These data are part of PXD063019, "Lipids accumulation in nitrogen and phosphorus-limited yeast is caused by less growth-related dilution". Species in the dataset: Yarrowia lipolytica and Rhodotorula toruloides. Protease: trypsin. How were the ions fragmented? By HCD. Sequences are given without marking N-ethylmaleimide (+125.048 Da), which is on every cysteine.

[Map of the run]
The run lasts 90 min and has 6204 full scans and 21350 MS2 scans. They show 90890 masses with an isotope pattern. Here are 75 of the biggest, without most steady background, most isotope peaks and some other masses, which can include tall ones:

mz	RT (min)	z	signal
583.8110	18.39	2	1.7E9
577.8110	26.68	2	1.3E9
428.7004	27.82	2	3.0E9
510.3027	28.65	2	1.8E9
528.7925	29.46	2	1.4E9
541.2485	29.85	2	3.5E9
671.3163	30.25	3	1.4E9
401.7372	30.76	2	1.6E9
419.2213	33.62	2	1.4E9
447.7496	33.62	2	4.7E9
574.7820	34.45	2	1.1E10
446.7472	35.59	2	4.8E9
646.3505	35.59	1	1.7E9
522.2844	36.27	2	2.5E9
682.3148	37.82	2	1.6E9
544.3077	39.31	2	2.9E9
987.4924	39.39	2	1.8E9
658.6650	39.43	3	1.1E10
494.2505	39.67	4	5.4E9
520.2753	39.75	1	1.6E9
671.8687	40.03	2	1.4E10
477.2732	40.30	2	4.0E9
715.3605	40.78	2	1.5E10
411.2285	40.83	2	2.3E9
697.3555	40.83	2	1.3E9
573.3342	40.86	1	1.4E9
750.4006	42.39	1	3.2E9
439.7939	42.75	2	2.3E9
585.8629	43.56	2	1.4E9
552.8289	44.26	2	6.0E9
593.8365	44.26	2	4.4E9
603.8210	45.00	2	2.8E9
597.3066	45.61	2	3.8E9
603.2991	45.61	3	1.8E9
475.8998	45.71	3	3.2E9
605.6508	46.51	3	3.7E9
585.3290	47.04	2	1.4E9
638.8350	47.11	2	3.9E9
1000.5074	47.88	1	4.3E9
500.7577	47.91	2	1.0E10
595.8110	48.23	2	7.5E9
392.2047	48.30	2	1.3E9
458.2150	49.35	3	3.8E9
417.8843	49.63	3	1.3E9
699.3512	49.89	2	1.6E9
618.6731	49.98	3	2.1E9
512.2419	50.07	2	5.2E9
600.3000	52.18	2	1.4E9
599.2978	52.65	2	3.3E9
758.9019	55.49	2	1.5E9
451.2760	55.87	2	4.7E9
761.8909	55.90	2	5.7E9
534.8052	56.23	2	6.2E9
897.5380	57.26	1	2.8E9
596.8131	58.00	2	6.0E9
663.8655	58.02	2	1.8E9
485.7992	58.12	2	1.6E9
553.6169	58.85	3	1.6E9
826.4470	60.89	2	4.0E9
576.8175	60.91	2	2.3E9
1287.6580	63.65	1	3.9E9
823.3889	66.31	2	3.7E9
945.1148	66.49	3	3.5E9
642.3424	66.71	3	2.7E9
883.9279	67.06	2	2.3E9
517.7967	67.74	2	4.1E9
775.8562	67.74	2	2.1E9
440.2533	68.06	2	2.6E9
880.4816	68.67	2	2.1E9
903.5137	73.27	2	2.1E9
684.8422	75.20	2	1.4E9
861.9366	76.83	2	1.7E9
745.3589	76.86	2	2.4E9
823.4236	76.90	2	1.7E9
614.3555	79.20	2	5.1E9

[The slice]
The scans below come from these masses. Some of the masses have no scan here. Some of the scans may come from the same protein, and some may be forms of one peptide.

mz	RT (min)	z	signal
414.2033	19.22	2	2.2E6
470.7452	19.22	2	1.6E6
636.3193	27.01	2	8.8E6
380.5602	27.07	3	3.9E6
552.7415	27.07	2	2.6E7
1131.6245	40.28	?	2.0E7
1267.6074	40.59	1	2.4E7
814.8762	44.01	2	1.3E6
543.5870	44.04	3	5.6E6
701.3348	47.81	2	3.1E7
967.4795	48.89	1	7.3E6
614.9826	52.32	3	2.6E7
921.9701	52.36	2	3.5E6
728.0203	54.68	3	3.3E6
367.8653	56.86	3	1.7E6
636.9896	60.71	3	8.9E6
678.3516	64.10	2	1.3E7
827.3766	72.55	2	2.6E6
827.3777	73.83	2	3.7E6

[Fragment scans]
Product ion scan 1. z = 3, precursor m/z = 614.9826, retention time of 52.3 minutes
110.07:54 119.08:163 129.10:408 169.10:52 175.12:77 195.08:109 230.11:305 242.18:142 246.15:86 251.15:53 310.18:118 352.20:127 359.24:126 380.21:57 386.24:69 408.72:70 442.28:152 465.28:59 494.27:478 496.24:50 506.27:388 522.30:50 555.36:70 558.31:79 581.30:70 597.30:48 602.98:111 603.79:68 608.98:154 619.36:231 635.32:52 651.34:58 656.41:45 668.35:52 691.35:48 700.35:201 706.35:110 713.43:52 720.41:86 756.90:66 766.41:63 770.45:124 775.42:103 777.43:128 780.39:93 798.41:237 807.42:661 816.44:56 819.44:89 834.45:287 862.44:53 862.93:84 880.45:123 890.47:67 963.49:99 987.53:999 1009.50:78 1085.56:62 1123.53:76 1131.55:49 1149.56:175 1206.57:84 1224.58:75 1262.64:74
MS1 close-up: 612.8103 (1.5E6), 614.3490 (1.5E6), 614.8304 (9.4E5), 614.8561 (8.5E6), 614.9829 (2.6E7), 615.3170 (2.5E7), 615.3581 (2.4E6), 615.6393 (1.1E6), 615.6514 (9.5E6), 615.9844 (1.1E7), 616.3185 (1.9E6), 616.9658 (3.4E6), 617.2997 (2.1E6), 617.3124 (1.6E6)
Fragment assignments: 110.07 immonium H, 175.12 y1+, 230.11 b2+, 246.15 y2+, 251.15 internal LH, 310.18 y5++, 352.20 y6-NH3++, 359.24 y3+, 380.21 y7-H2O++, 408.72 y8-H2O++, 442.28 y4-CH4SO+, 465.28 internal TLHL, 496.24 b9-H2O++, 506.27 y4+, 555.36 y5-CH4SO+, 581.30 b5+, 603.79 b12-H2O++, 608.98 precursor-H2O+++, 619.36 y5+, 656.41 y6-CH4SO+, 668.35 y13-CH4SO++, 691.35 y13-H2O++, 700.35 y13++, 713.43 y7-CH4SO+, 720.41 y6+, 756.90 y14++, 770.45 y8-CH4SO+, 775.42 y15-CH4SO++, 777.43 y7+, 798.41 y15-H2O++, 807.42 y15++, 816.44 y8-H2O+, 834.45 y8+, 862.44 b8-H2O+, 862.93 y16-NH3++, 880.45 b8+, 963.49 y9+, 1009.50 b9+, 1085.56 y11-CH4SO+, 1123.53 b11+, 1131.55 y11-H2O+, 1149.56 y11+, 1206.57 b12-H2O+, 1224.58 b12+, 1262.64 y12+
Matches:
* TQTLHLGEEGGTIM[Oxidation]IAR (confidence 0.99)
Source protein: BY PROTMAP: gi|342320734|gb|EGU12673.1| Proteophosphoglycan ppg4 [Rhodotorula glutinis ATCC 204091] (FGENESH: predicted gene_1.530, A0A0K3C4U4)

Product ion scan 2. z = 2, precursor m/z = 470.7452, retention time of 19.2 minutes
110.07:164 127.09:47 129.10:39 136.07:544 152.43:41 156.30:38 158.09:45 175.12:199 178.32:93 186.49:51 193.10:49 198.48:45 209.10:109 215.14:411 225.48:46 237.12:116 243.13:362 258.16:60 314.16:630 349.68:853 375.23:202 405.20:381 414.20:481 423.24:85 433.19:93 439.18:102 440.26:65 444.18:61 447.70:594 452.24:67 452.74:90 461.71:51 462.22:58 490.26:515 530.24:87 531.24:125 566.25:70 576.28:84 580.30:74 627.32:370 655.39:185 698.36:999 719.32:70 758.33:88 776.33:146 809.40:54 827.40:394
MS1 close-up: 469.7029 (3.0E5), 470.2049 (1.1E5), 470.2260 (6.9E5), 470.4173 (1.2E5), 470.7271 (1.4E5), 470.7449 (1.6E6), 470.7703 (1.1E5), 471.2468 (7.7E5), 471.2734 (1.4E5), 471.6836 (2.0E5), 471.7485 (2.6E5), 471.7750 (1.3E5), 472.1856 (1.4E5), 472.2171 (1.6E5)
Fragment assignments: 110.07 immonium H, 158.09 y1-NH3+, 175.12 y1+, 209.10 internal AH, 215.14 a2+, 237.12 y4-NH3++, 243.13 b2+, 314.16 y5++, 349.68 y6++, 375.23 y3+, 405.20 y7-H2O++, 414.20 y7++, 490.26 y4+, 566.25 b5+, 627.32 y5+, 698.36 y6+, 827.40 y7+
Matches:
* IEAHDLSR (confidence 0.99)
Source protein: Proteophosphoglycan ppg4 (AAT19DRAFT_14366, A0A2T0ABF4)

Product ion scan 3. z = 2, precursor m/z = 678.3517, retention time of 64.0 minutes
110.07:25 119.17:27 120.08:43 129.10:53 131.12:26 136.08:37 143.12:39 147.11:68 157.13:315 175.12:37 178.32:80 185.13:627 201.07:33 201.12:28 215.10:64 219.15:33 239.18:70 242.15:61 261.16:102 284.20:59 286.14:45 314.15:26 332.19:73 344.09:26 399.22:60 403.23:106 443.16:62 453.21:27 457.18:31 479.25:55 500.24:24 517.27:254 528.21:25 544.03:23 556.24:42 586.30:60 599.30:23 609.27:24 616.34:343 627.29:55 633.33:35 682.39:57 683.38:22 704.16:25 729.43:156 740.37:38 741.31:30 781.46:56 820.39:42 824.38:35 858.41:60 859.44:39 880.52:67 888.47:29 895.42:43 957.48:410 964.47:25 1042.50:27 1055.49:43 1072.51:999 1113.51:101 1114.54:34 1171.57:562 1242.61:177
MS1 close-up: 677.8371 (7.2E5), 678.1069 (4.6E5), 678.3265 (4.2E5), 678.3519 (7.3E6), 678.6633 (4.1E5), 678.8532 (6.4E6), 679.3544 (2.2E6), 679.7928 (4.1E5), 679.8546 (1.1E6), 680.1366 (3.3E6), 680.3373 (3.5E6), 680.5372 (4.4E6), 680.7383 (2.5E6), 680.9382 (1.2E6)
Fragment assignments: 129.10 y1-H2O+, 147.11 y1+, 157.13 a2+, 185.13 b2+, 215.10 internal VD, 261.16 y2+, 284.20 b3+, 286.14 internal AVD, 332.19 y3+, 344.09 internal DC, 399.22 b4+, 403.23 y4+, 443.16 internal VDC, 457.18 internal DCI, 479.25 y8++, 500.24 y5-NH3+, 517.27 y5+, 556.24 internal VDCI, 586.30 y10++, 609.27 b5-H2O+, 616.34 y6+, 729.43 y7+, 740.37 b6+, 957.48 y8+, 1055.49 y9-NH3+, 1072.51 y9+, 1171.57 y10+, 1242.61 y11+
Matches:
* LAVDCIVNAANK (confidence 0.99)
Source protein: RHTO0S15e04962g1_1 (RHTO0S_15e04962g, A0A061BLT7)

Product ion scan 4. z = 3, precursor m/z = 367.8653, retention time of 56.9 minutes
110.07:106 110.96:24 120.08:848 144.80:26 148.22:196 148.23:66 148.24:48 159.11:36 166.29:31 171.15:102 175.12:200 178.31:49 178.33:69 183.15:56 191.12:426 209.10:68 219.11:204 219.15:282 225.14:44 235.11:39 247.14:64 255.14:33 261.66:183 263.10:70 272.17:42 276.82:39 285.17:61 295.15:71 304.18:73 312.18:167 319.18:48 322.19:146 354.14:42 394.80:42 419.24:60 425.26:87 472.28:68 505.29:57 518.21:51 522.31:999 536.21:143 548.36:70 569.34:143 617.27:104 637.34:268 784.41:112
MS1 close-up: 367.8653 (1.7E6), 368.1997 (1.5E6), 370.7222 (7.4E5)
Fragment assignments: 110.07 immonium H, 120.08 immonium F, 175.12 y1+, 191.12 internal FA-CO, 219.11 internal FA, 219.15 a2+, 235.11 internal FD-CO, 247.14 b2+, 261.66 y4++, 263.10 internal FD, 295.15 y2-NH3+, 312.18 y2+, 319.18 y5++, 425.26 y3+, 505.29 y4-NH3+, 522.31 y4+, 637.34 y5+, 784.41 y6+
Matches:
* VFAFDPIHR (confidence 0.99)
Source protein: Proteophosphoglycan ppg4 (AAT19DRAFT_14366, A0A2T0ABF4)

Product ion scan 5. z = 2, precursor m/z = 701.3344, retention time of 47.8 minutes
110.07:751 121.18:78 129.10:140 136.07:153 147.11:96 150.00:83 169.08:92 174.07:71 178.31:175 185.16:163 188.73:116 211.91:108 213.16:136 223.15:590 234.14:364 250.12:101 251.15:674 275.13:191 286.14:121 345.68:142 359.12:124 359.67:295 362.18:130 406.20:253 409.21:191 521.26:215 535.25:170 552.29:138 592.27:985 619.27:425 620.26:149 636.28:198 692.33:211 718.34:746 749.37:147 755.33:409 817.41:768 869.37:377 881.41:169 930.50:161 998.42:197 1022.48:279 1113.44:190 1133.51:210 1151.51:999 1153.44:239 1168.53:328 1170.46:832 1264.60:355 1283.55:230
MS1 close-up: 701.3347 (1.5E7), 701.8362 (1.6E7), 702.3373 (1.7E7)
Fragment assignments: 110.07 immonium H, 129.10 y1-H2O+, 147.11 y1+, 223.15 a2+, 234.14 y2+, 251.15 b2+, 362.18 b3-H2O+, 521.26 y5+, 619.27 b11-H2O++, 636.28 y6+, 692.33 precursor-H2O++, 749.37 y7+, 881.41 b7+, 1022.48 y9+, 1133.51 y10-H2O+, 1151.51 y10+, 1168.53 b10+, 1264.60 y11+
Matches:
* HLESWLDSAESK (confidence 0.99)
Source protein: Mitochondrial PGP phosphatase-domain containing protein (AAT19DRAFT_10900, A0A2S9ZYD4)
Apparently also in the isolation window: HHTGWVVIGDENYGEGSSR/3 at m/z 700.65, with 275.13 b2+, 406.20 y4+, 535.25 y5+, 592.27 y6+, 718.34 b6+, 755.33 y7+, 817.41 b7+, 869.37 y8+, 930.50 b8+, 1113.44 y10+, 1170.46 y11+, 1283.55 y12+

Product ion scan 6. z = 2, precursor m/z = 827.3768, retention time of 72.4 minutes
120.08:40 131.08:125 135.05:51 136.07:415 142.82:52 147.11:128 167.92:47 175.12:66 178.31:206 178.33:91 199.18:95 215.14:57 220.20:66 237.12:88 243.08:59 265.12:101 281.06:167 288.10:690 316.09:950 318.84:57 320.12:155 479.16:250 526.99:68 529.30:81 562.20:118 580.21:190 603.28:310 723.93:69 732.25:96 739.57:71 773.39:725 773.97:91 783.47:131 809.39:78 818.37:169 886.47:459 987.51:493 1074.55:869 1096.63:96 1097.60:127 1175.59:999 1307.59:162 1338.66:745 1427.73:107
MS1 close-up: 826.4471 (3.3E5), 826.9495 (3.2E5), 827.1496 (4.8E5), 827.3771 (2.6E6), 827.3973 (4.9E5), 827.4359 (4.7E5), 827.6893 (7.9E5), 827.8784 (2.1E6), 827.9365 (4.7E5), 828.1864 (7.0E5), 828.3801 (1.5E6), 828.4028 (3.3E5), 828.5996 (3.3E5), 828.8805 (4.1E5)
Fragment assignments: 136.07 immonium Y, 147.11 y1+, 215.14 internal TL, 265.12 internal YT, 288.10 a2+, 316.09 b2+, 479.16 b3+, 562.20 b4-H2O+, 580.21 b4+, 603.28 y4+, 773.39 y6+, 818.37 precursor-H2O++, 886.47 y7+, 987.51 y8+, 1074.55 y9+, 1175.59 y10+, 1338.66 y11+
Matches:
* SCYTSTLGLCVEK (confidence 0.99)
Source protein: RHTO0S15e04962g1_1 (RHTO0S_15e04962g, A0A061BLT7)

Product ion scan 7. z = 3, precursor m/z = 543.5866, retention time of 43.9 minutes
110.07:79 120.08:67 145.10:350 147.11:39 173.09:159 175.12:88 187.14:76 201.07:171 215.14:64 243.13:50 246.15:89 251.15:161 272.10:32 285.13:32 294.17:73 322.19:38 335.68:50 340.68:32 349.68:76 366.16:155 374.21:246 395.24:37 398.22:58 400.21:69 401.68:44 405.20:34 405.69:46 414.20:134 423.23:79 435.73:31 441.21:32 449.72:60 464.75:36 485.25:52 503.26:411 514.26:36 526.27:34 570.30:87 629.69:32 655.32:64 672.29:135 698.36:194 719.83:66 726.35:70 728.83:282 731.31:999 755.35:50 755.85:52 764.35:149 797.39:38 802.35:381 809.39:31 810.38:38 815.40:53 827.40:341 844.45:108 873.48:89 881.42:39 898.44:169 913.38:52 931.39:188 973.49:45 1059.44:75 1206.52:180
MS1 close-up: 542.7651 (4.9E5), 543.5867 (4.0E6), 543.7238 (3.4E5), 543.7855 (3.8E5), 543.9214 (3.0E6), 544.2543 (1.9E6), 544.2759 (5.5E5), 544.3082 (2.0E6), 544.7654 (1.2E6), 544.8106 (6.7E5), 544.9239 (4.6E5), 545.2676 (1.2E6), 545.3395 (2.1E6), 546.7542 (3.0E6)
Fragment assignments: 110.07 immonium H, 120.08 immonium F, 145.10 a2+, 173.09 b2+, 175.12 y1+, 246.15 y2+, 251.15 internal LH, 285.13 internal HF, 322.19 internal ALH, 340.68 b6-H2O++, 349.68 b6++, 366.16 y5++, 374.21 y3+, 395.24 a4+, 398.22 internal LHF, 401.68 y6++, 405.20 b7-H2O++, 405.69 b7-NH3++, 414.20 b7++, 423.23 b4+, 441.21 b8-NH3++, 449.72 b8++, 485.25 y4-H2O+, 503.26 y4+, 526.27 internal LHFQ, 570.30 b5+, 672.29 y10++, 698.36 b6+, 719.83 y11-H2O++, 728.83 y11++, 731.31 y5+, 755.35 y12-H2O++, 755.85 y12-NH3++, 764.35 y12++, 802.35 y6+, 809.39 b7-H2O+, 810.38 b7-NH3+, 827.40 b7+, 881.42 b8-NH3+, 898.44 b8+, 913.38 y7-H2O+, 931.39 y7+, 1059.44 y8+, 1206.52 y9+
Matches:
* TALHFQEACEQAR (confidence 0.99)
Source protein: Proteophosphoglycan ppg4 (AAT19DRAFT_14366, A0A2T0ABF4)

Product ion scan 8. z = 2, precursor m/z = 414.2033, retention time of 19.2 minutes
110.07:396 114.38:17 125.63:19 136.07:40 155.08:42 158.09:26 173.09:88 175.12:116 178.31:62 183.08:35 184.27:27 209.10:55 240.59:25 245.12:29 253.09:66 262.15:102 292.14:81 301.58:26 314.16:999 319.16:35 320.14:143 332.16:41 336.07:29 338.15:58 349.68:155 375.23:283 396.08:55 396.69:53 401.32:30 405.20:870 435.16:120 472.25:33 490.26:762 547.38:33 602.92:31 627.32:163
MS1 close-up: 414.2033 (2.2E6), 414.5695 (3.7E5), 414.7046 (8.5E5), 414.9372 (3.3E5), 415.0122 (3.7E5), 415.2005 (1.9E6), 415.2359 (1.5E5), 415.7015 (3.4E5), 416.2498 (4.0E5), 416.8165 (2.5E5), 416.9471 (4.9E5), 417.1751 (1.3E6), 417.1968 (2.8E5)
Relative to scan 2, this peptide measures about 113.08 Da lighter. The two peak together, so the shorter may have broken off the longer in the ion source. The peaks in common include that scan's y1+, y3+, y4+, y5+, y5++ and y6++.
Fragment assignments: 110.07 immonium H, 158.09 y1-NH3+, 173.09 a2+, 175.12 y1+, 183.08 b2-H2O+, 209.10 internal AH, 245.12 y2-NH3+, 253.09 internal HD, 262.15 y2+, 314.16 y5++, 320.14 b3-H2O+, 338.15 b3+, 349.68 y6++, 375.23 y3+, 405.20 precursor-H2O++, 435.16 b4-H2O+, 472.25 y4-H2O+, 490.26 y4+, 627.32 y5+
Matches:
* EAHDLSR (confidence 0.99)
Source protein: Proteophosphoglycan ppg4 (AAT19DRAFT_14366, A0A2T0ABF4)

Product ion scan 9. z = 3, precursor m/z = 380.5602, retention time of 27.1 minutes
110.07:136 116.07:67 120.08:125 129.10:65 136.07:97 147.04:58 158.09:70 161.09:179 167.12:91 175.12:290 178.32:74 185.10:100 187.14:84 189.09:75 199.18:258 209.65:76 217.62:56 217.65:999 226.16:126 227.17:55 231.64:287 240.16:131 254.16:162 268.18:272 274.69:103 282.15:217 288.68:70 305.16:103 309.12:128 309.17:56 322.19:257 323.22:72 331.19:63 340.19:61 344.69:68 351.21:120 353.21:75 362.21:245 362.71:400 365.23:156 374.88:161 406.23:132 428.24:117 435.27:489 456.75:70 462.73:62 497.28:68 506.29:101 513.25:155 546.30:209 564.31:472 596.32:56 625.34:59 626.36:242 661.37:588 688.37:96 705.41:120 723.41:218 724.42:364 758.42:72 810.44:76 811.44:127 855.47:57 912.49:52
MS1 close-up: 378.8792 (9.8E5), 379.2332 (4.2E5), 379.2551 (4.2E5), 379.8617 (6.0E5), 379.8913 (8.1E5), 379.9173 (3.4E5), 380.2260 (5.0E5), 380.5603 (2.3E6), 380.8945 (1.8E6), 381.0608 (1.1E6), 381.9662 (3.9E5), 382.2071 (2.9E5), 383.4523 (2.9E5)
Fragment assignments: 120.08 immonium F, 158.09 y1-NH3+, 175.12 y1+, 231.64 b4-NH3++, 240.16 b4++, 254.16 internal RP, 268.18 b2-NH3+, 288.68 b5++, 305.16 y2-NH3+, 322.19 y2+, 331.19 y5++, 340.19 internal PEL, 344.69 b6-NH3++, 351.21 internal RPP, 353.21 b6++, 365.23 b3-NH3+, 374.88 precursor-NH3+++, 428.24 y7++, 435.27 y3+, 497.28 y8-H2O++, 506.29 y8++, 546.30 y4-H2O+, 564.31 y4+, 661.37 y5+, 688.37 b6-NH3+, 705.41 b6+, 758.42 y6+, 855.47 y7+
Matches:
* KRPPPELFR (confidence 0.99)
Source protein: Proteophosphoglycan ppg4 (AAT19DRAFT_14366, A0A2T0ABF4)

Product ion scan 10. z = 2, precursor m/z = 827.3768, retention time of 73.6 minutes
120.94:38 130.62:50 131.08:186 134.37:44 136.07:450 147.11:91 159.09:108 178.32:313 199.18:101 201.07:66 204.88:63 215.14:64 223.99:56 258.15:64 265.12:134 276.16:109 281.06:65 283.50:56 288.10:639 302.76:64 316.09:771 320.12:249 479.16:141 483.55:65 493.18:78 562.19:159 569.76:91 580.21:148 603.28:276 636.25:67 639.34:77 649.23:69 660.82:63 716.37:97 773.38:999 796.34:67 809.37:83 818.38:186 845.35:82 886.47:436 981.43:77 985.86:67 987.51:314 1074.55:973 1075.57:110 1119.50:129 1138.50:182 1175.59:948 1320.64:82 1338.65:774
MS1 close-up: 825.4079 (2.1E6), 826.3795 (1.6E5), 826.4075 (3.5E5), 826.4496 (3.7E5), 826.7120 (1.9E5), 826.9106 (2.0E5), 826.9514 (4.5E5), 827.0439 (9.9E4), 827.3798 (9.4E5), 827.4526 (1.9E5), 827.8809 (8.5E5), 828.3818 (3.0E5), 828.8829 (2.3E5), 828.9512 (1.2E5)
Same precursor as scan 6. Shared peaks include that scan's y1+, y4+, y6+, y7+, y8+, y9+, y10+ and y11+.
Fragment assignments: 136.07 immonium Y, 147.11 y1+, 215.14 internal TL, 258.15 y2-H2O+, 265.12 internal YT, 276.16 y2+, 288.10 a2+, 316.09 b2+, 479.16 b3+, 493.18 internal CYT, 562.19 b4-H2O+, 580.21 b4+, 603.28 y4+, 649.23 b5-H2O+, 660.82 y11-H2O++, 716.37 y5+, 773.38 y6+, 818.38 precursor-H2O++, 886.47 y7+, 987.51 y8+, 1074.55 y9+, 1175.59 y10+, 1320.64 y11-H2O+, 1338.65 y11+
Matches:
* SCYTSTLGLCVEK (confidence 0.99)
Source protein: RHTO0S15e04962g1_1 (RHTO0S_15e04962g, A0A061BLT7)

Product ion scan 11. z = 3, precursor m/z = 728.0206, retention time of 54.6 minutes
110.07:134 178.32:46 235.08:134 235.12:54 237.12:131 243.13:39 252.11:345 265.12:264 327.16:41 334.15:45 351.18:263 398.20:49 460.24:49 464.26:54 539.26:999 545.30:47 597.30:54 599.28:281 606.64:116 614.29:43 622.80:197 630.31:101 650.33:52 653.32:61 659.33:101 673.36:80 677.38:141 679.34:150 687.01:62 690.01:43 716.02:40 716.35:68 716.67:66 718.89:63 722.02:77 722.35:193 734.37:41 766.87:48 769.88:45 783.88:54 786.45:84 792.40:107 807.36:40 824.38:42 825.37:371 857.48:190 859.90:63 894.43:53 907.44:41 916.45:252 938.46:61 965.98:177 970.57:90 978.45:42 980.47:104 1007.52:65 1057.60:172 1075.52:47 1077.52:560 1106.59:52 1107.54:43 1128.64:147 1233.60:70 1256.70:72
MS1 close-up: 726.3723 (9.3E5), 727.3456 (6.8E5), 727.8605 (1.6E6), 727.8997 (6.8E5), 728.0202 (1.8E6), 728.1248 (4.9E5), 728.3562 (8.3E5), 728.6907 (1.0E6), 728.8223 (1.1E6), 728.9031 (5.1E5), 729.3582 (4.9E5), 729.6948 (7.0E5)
Fragment assignments: 110.07 immonium H, 235.08 b2-NH3+, 235.12 internal PH, 252.11 b2+, 334.15 b3-NH3+, 351.18 b3+, 464.26 b4+, 599.28 y6+, 614.29 b12-NH3++, 622.80 b12++, 650.33 b6+, 679.34 b13++, 690.01 y20+++, 722.02 precursor-H2O+++, 722.35 precursor-NH3+++, 766.87 y15++, 783.88 b15-NH3++, 792.40 b15++, 807.36 y8-H2O+, 824.38 y16++, 825.37 y8+, 859.90 y17++, 907.44 y18-H2O++, 916.45 y18++, 938.46 y9+, 965.98 y19++, 1075.52 y10+, 1107.54 b11+
Matches:
* NHVLADLADGTHIPEPHASTS (confidence 0.99)
Source protein: BY PROTMAP: gi|342320734|gb|EGU12673.1| Proteophosphoglycan ppg4 [Rhodotorula glutinis ATCC 204091] (FGENESH: predicted gene_1.530, A0A0K3C4U4)

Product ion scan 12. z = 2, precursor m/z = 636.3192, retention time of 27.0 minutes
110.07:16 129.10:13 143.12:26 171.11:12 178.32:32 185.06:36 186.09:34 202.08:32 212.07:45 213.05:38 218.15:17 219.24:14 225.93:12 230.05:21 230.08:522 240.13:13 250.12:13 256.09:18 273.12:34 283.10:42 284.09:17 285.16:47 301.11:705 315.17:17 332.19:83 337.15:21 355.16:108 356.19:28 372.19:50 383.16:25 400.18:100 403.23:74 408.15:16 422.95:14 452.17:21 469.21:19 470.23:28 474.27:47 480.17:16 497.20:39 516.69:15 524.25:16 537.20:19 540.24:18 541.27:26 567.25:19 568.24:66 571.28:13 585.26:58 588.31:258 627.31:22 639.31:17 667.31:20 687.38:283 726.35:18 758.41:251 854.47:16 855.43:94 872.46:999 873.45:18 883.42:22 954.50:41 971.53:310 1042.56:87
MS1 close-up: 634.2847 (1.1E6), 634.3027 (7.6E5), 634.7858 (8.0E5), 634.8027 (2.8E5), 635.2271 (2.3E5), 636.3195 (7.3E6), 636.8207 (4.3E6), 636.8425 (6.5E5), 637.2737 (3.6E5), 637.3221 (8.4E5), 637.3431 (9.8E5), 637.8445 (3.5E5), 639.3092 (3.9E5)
Fragment assignments: 129.10 y1-H2O+, 143.12 internal AV-CO, 171.11 internal AV, 186.09 internal NA, 202.08 a2+, 212.07 b2-H2O+, 213.05 b2-NH3+, 218.15 y2+, 230.08 b2+, 273.12 a3+, 283.10 b3-H2O+, 284.09 b3-NH3+, 285.16 internal NAV, 301.11 b3+, 315.17 y3-NH3+, 332.19 y3+, 356.19 internal AVNA, 372.19 a4+, 383.16 b4-NH3+, 400.18 b4+, 403.23 y4+, 474.27 y5+, 497.20 b5-NH3+, 567.25 b6-H2O+, 568.24 b6-NH3+, 571.28 y6-NH3+, 585.26 b6+, 588.31 y6+, 627.31 precursor-H2O++, 667.31 b7-NH3+, 687.38 y7+, 758.41 y8+, 855.43 y9-NH3+, 872.46 y9+, 954.50 y10-NH3+, 971.53 y10+, 1042.56 y11+
Matches:
* DNAVNAVNAANAK (confidence 0.99)
Source protein: Cell wall surface anchored protein (AAT19DRAFT_10562, A0A2S9ZZ42)

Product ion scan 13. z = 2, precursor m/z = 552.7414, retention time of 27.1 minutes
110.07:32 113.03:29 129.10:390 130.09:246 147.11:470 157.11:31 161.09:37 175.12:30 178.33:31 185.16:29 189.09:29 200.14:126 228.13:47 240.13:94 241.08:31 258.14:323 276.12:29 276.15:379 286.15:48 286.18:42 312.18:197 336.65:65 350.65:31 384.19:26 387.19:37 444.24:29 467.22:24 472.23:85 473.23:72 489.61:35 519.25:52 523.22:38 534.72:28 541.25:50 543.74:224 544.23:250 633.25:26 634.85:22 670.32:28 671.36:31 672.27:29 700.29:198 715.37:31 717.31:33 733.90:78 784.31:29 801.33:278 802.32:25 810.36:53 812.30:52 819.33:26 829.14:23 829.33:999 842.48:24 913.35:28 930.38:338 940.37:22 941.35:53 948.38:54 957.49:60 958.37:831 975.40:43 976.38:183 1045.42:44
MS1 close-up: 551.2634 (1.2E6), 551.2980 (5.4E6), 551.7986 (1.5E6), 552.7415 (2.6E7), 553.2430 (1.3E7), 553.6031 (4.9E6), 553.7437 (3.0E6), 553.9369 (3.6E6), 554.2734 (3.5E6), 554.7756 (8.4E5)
Fragment assignments: 129.10 y1-H2O+, 130.09 y1-NH3+, 147.11 y1+, 258.14 y2-H2O+, 276.15 y2+, 286.15 b2+, 350.65 b4++, 387.19 y3-H2O+, 444.24 a3+, 472.23 b3+, 543.74 precursor-H2O++, 544.23 precursor-NH3++, 633.25 y4+, 700.29 b4+, 801.33 a5+, 812.30 b5-NH3+, 819.33 y5+, 829.33 b5+, 930.38 a6+, 940.37 b6-H2O+, 948.38 y6+, 958.37 b6+
Matches:
* REWCEEK (confidence 0.99)
Source protein: RHTO0S15e04962g1_1 (RHTO0S_15e04962g, A0A061BLT7)

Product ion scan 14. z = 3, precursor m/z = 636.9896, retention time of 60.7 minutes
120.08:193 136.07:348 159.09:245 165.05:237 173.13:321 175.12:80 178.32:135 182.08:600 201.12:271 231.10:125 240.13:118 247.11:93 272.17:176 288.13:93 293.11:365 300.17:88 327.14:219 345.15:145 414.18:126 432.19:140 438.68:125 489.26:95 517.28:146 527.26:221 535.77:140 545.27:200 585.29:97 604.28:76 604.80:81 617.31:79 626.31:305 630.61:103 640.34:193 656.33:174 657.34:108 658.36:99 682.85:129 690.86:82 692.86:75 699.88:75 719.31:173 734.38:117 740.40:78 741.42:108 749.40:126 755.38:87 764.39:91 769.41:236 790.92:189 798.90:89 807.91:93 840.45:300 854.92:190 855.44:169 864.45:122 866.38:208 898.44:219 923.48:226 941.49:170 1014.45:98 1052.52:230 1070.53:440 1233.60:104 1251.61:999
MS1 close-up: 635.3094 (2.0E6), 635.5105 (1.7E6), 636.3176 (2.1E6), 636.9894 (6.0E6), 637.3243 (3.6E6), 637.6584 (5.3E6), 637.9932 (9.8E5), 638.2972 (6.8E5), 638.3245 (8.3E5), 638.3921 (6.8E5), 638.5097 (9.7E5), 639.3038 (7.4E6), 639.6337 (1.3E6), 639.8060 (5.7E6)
Fragment assignments: 136.07 immonium Y, 159.09 immonium W, 173.13 a2+, 182.08 y1+, 201.12 b2+, 231.10 internal TE, 240.13 b3-H2O+, 272.17 internal WI-CO, 288.13 internal TW, 293.11 y2-H2O+, 300.17 internal WI, 327.14 internal GTW-H2O, 345.15 internal GTW, 432.19 internal SGTW, 517.28 a5+, 527.26 b5-H2O+, 545.27 b5+, 585.29 internal PAAHAH, 617.31 y12-H2O++, 626.31 y12++, 640.34 b6-H2O+, 657.34 b13++, 658.36 b6+, 682.85 y13++, 740.40 b15-H2O++, 749.40 b15++, 790.92 b16-H2O++, 854.92 y16++, 855.44 b17-H2O++, 864.45 b17++, 898.44 y17++, 1233.60 y12-H2O+, 1251.61 y12+
Matches:
* LSGTWIPAAHAHALATEY (confidence 0.90)
Source protein: BY PROTMAP: gi|342320734|gb|EGU12673.1| Proteophosphoglycan ppg4 [Rhodotorula glutinis ATCC 204091] (FGENESH: predicted gene_1.530, A0A0K3C4U4)

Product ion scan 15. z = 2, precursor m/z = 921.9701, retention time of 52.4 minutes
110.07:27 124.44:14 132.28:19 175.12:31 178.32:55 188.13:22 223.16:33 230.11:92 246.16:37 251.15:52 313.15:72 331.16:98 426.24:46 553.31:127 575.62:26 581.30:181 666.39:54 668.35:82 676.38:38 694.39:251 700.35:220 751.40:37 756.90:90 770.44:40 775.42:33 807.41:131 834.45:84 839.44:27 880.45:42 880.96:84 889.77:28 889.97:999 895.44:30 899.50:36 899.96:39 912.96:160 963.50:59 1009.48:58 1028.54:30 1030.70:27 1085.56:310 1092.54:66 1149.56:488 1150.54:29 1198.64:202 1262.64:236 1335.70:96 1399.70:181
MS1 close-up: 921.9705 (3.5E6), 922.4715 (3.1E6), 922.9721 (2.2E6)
Same neutral mass as scan 1, in a different charge state and at about the same time. Recurring here: that scan's y2+, y8+, y9+, y11+, y12+, y13++, y14++ and y15++.
Fragment assignments: 110.07 immonium H, 175.12 y1+, 223.16 internal LH-CO, 230.11 b2+, 246.16 y2+, 251.15 internal LH, 313.15 b3-H2O+, 331.16 b3+, 426.24 b4-H2O+, 553.31 a5+, 581.30 b5+, 666.39 a6+, 668.35 y13-CH4SO++, 676.38 b6-H2O+, 694.39 b6+, 700.35 y13++, 751.40 b7+, 756.90 y14++, 775.42 y15-CH4SO++, 807.41 y15++, 834.45 y8+, 880.45 b8+, 889.97 precursor-CH4SO++, 899.50 y9-CH4SO+, 912.96 precursor-H2O++, 963.50 y9+, 1009.48 b9+, 1028.54 y10-CH4SO+, 1085.56 y11-CH4SO+, 1092.54 y10+, 1149.56 y11+, 1198.64 y12-CH4SO+, 1262.64 y12+, 1335.70 y13-CH4SO+, 1399.70 y13+
Matches:
* TQTLHLGEEGGTIM[Oxidation]IAR (confidence 0.99)
Source protein: BY PROTMAP: gi|342320734|gb|EGU12673.1| Proteophosphoglycan ppg4 [Rhodotorula glutinis ATCC 204091] (FGENESH: predicted gene_1.530, A0A0K3C4U4)

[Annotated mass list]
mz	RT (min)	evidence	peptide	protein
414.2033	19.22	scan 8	EAHDLSR	Proteophosphoglycan ppg4 (A0A2T0ABF4)
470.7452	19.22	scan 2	IEAHDLSR	Proteophosphoglycan ppg4 (A0A2T0ABF4)
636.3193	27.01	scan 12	DNAVNAVNAANAK	Cell wall surface anchored protein (A0A2S9ZZ42)
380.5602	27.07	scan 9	KRPPPELFR	Proteophosphoglycan ppg4 (A0A2T0ABF4)
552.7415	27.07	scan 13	REWCEEK	RHTO0S15e04962g1_1 (A0A061BLT7)
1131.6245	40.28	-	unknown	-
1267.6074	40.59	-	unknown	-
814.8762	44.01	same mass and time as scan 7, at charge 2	TALHFQEACEQAR	Proteophosphoglycan ppg4 (A0A2T0ABF4)
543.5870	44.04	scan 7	TALHFQEACEQAR	Proteophosphoglycan ppg4 (A0A2T0ABF4)
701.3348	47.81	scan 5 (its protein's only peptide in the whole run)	HLESWLDSAESK	Mitochondrial PGP phosphatase-domain containing protein (A0A2S9ZYD4) (rests on one peptide)
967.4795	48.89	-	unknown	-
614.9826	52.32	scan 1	TQTLHLGEEGGTIM[Oxidation]IAR	BY PROTMAP: gi|342320734|gb|EGU12673.1| Proteophosphoglycan ppg4 [Rhodotorula glutinis ATCC 204091] (A0A0K3C4U4)
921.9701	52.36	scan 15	TQTLHLGEEGGTIM[Oxidation]IAR	BY PROTMAP: gi|342320734|gb|EGU12673.1| Proteophosphoglycan ppg4 [Rhodotorula glutinis ATCC 204091] (A0A0K3C4U4)
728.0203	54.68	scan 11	NHVLADLADGTHIPEPHASTS	BY PROTMAP: gi|342320734|gb|EGU12673.1| Proteophosphoglycan ppg4 [Rhodotorula glutinis ATCC 204091] (A0A0K3C4U4)
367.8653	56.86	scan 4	VFAFDPIHR	Proteophosphoglycan ppg4 (A0A2T0ABF4)
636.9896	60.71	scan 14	LSGTWIPAAHAHALATEY	BY PROTMAP: gi|342320734|gb|EGU12673.1| Proteophosphoglycan ppg4 [Rhodotorula glutinis ATCC 204091] (A0A0K3C4U4)
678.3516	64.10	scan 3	LAVDCIVNAANK	RHTO0S15e04962g1_1 (A0A061BLT7)
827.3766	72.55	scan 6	SCYTSTLGLCVEK	RHTO0S15e04962g1_1 (A0A061BLT7)
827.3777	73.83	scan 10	SCYTSTLGLCVEK	RHTO0S15e04962g1_1 (A0A061BLT7)

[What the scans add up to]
- Scans 1, 11, 14 and 15: 3 peptides of BY PROTMAP: gi|342320734|gb|EGU12673.1| Proteophosphoglycan ppg4 [Rhodotorula glutinis ATCC 204091] (FGENESH: predicted gene_1.530, A0A0K3C4U4). These scans cover residues 123-139, 210-227 and 351-371 of its 1547 residues.
- Scans 2, 4, 7, 8 and 9: 5 peptides of Proteophosphoglycan ppg4 (AAT19DRAFT_14366, A0A2T0ABF4). These scans cover residues 237-245, 401-408, 706-718 and 768-776 of its 810 residues.
- Scans 3, 6, 10 and 13: 3 peptides of RHTO0S15e04962g1_1 (RHTO0S_15e04962g, A0A061BLT7). These scans cover residues 124-135, 196-202 and 205-217 of its 327 residues.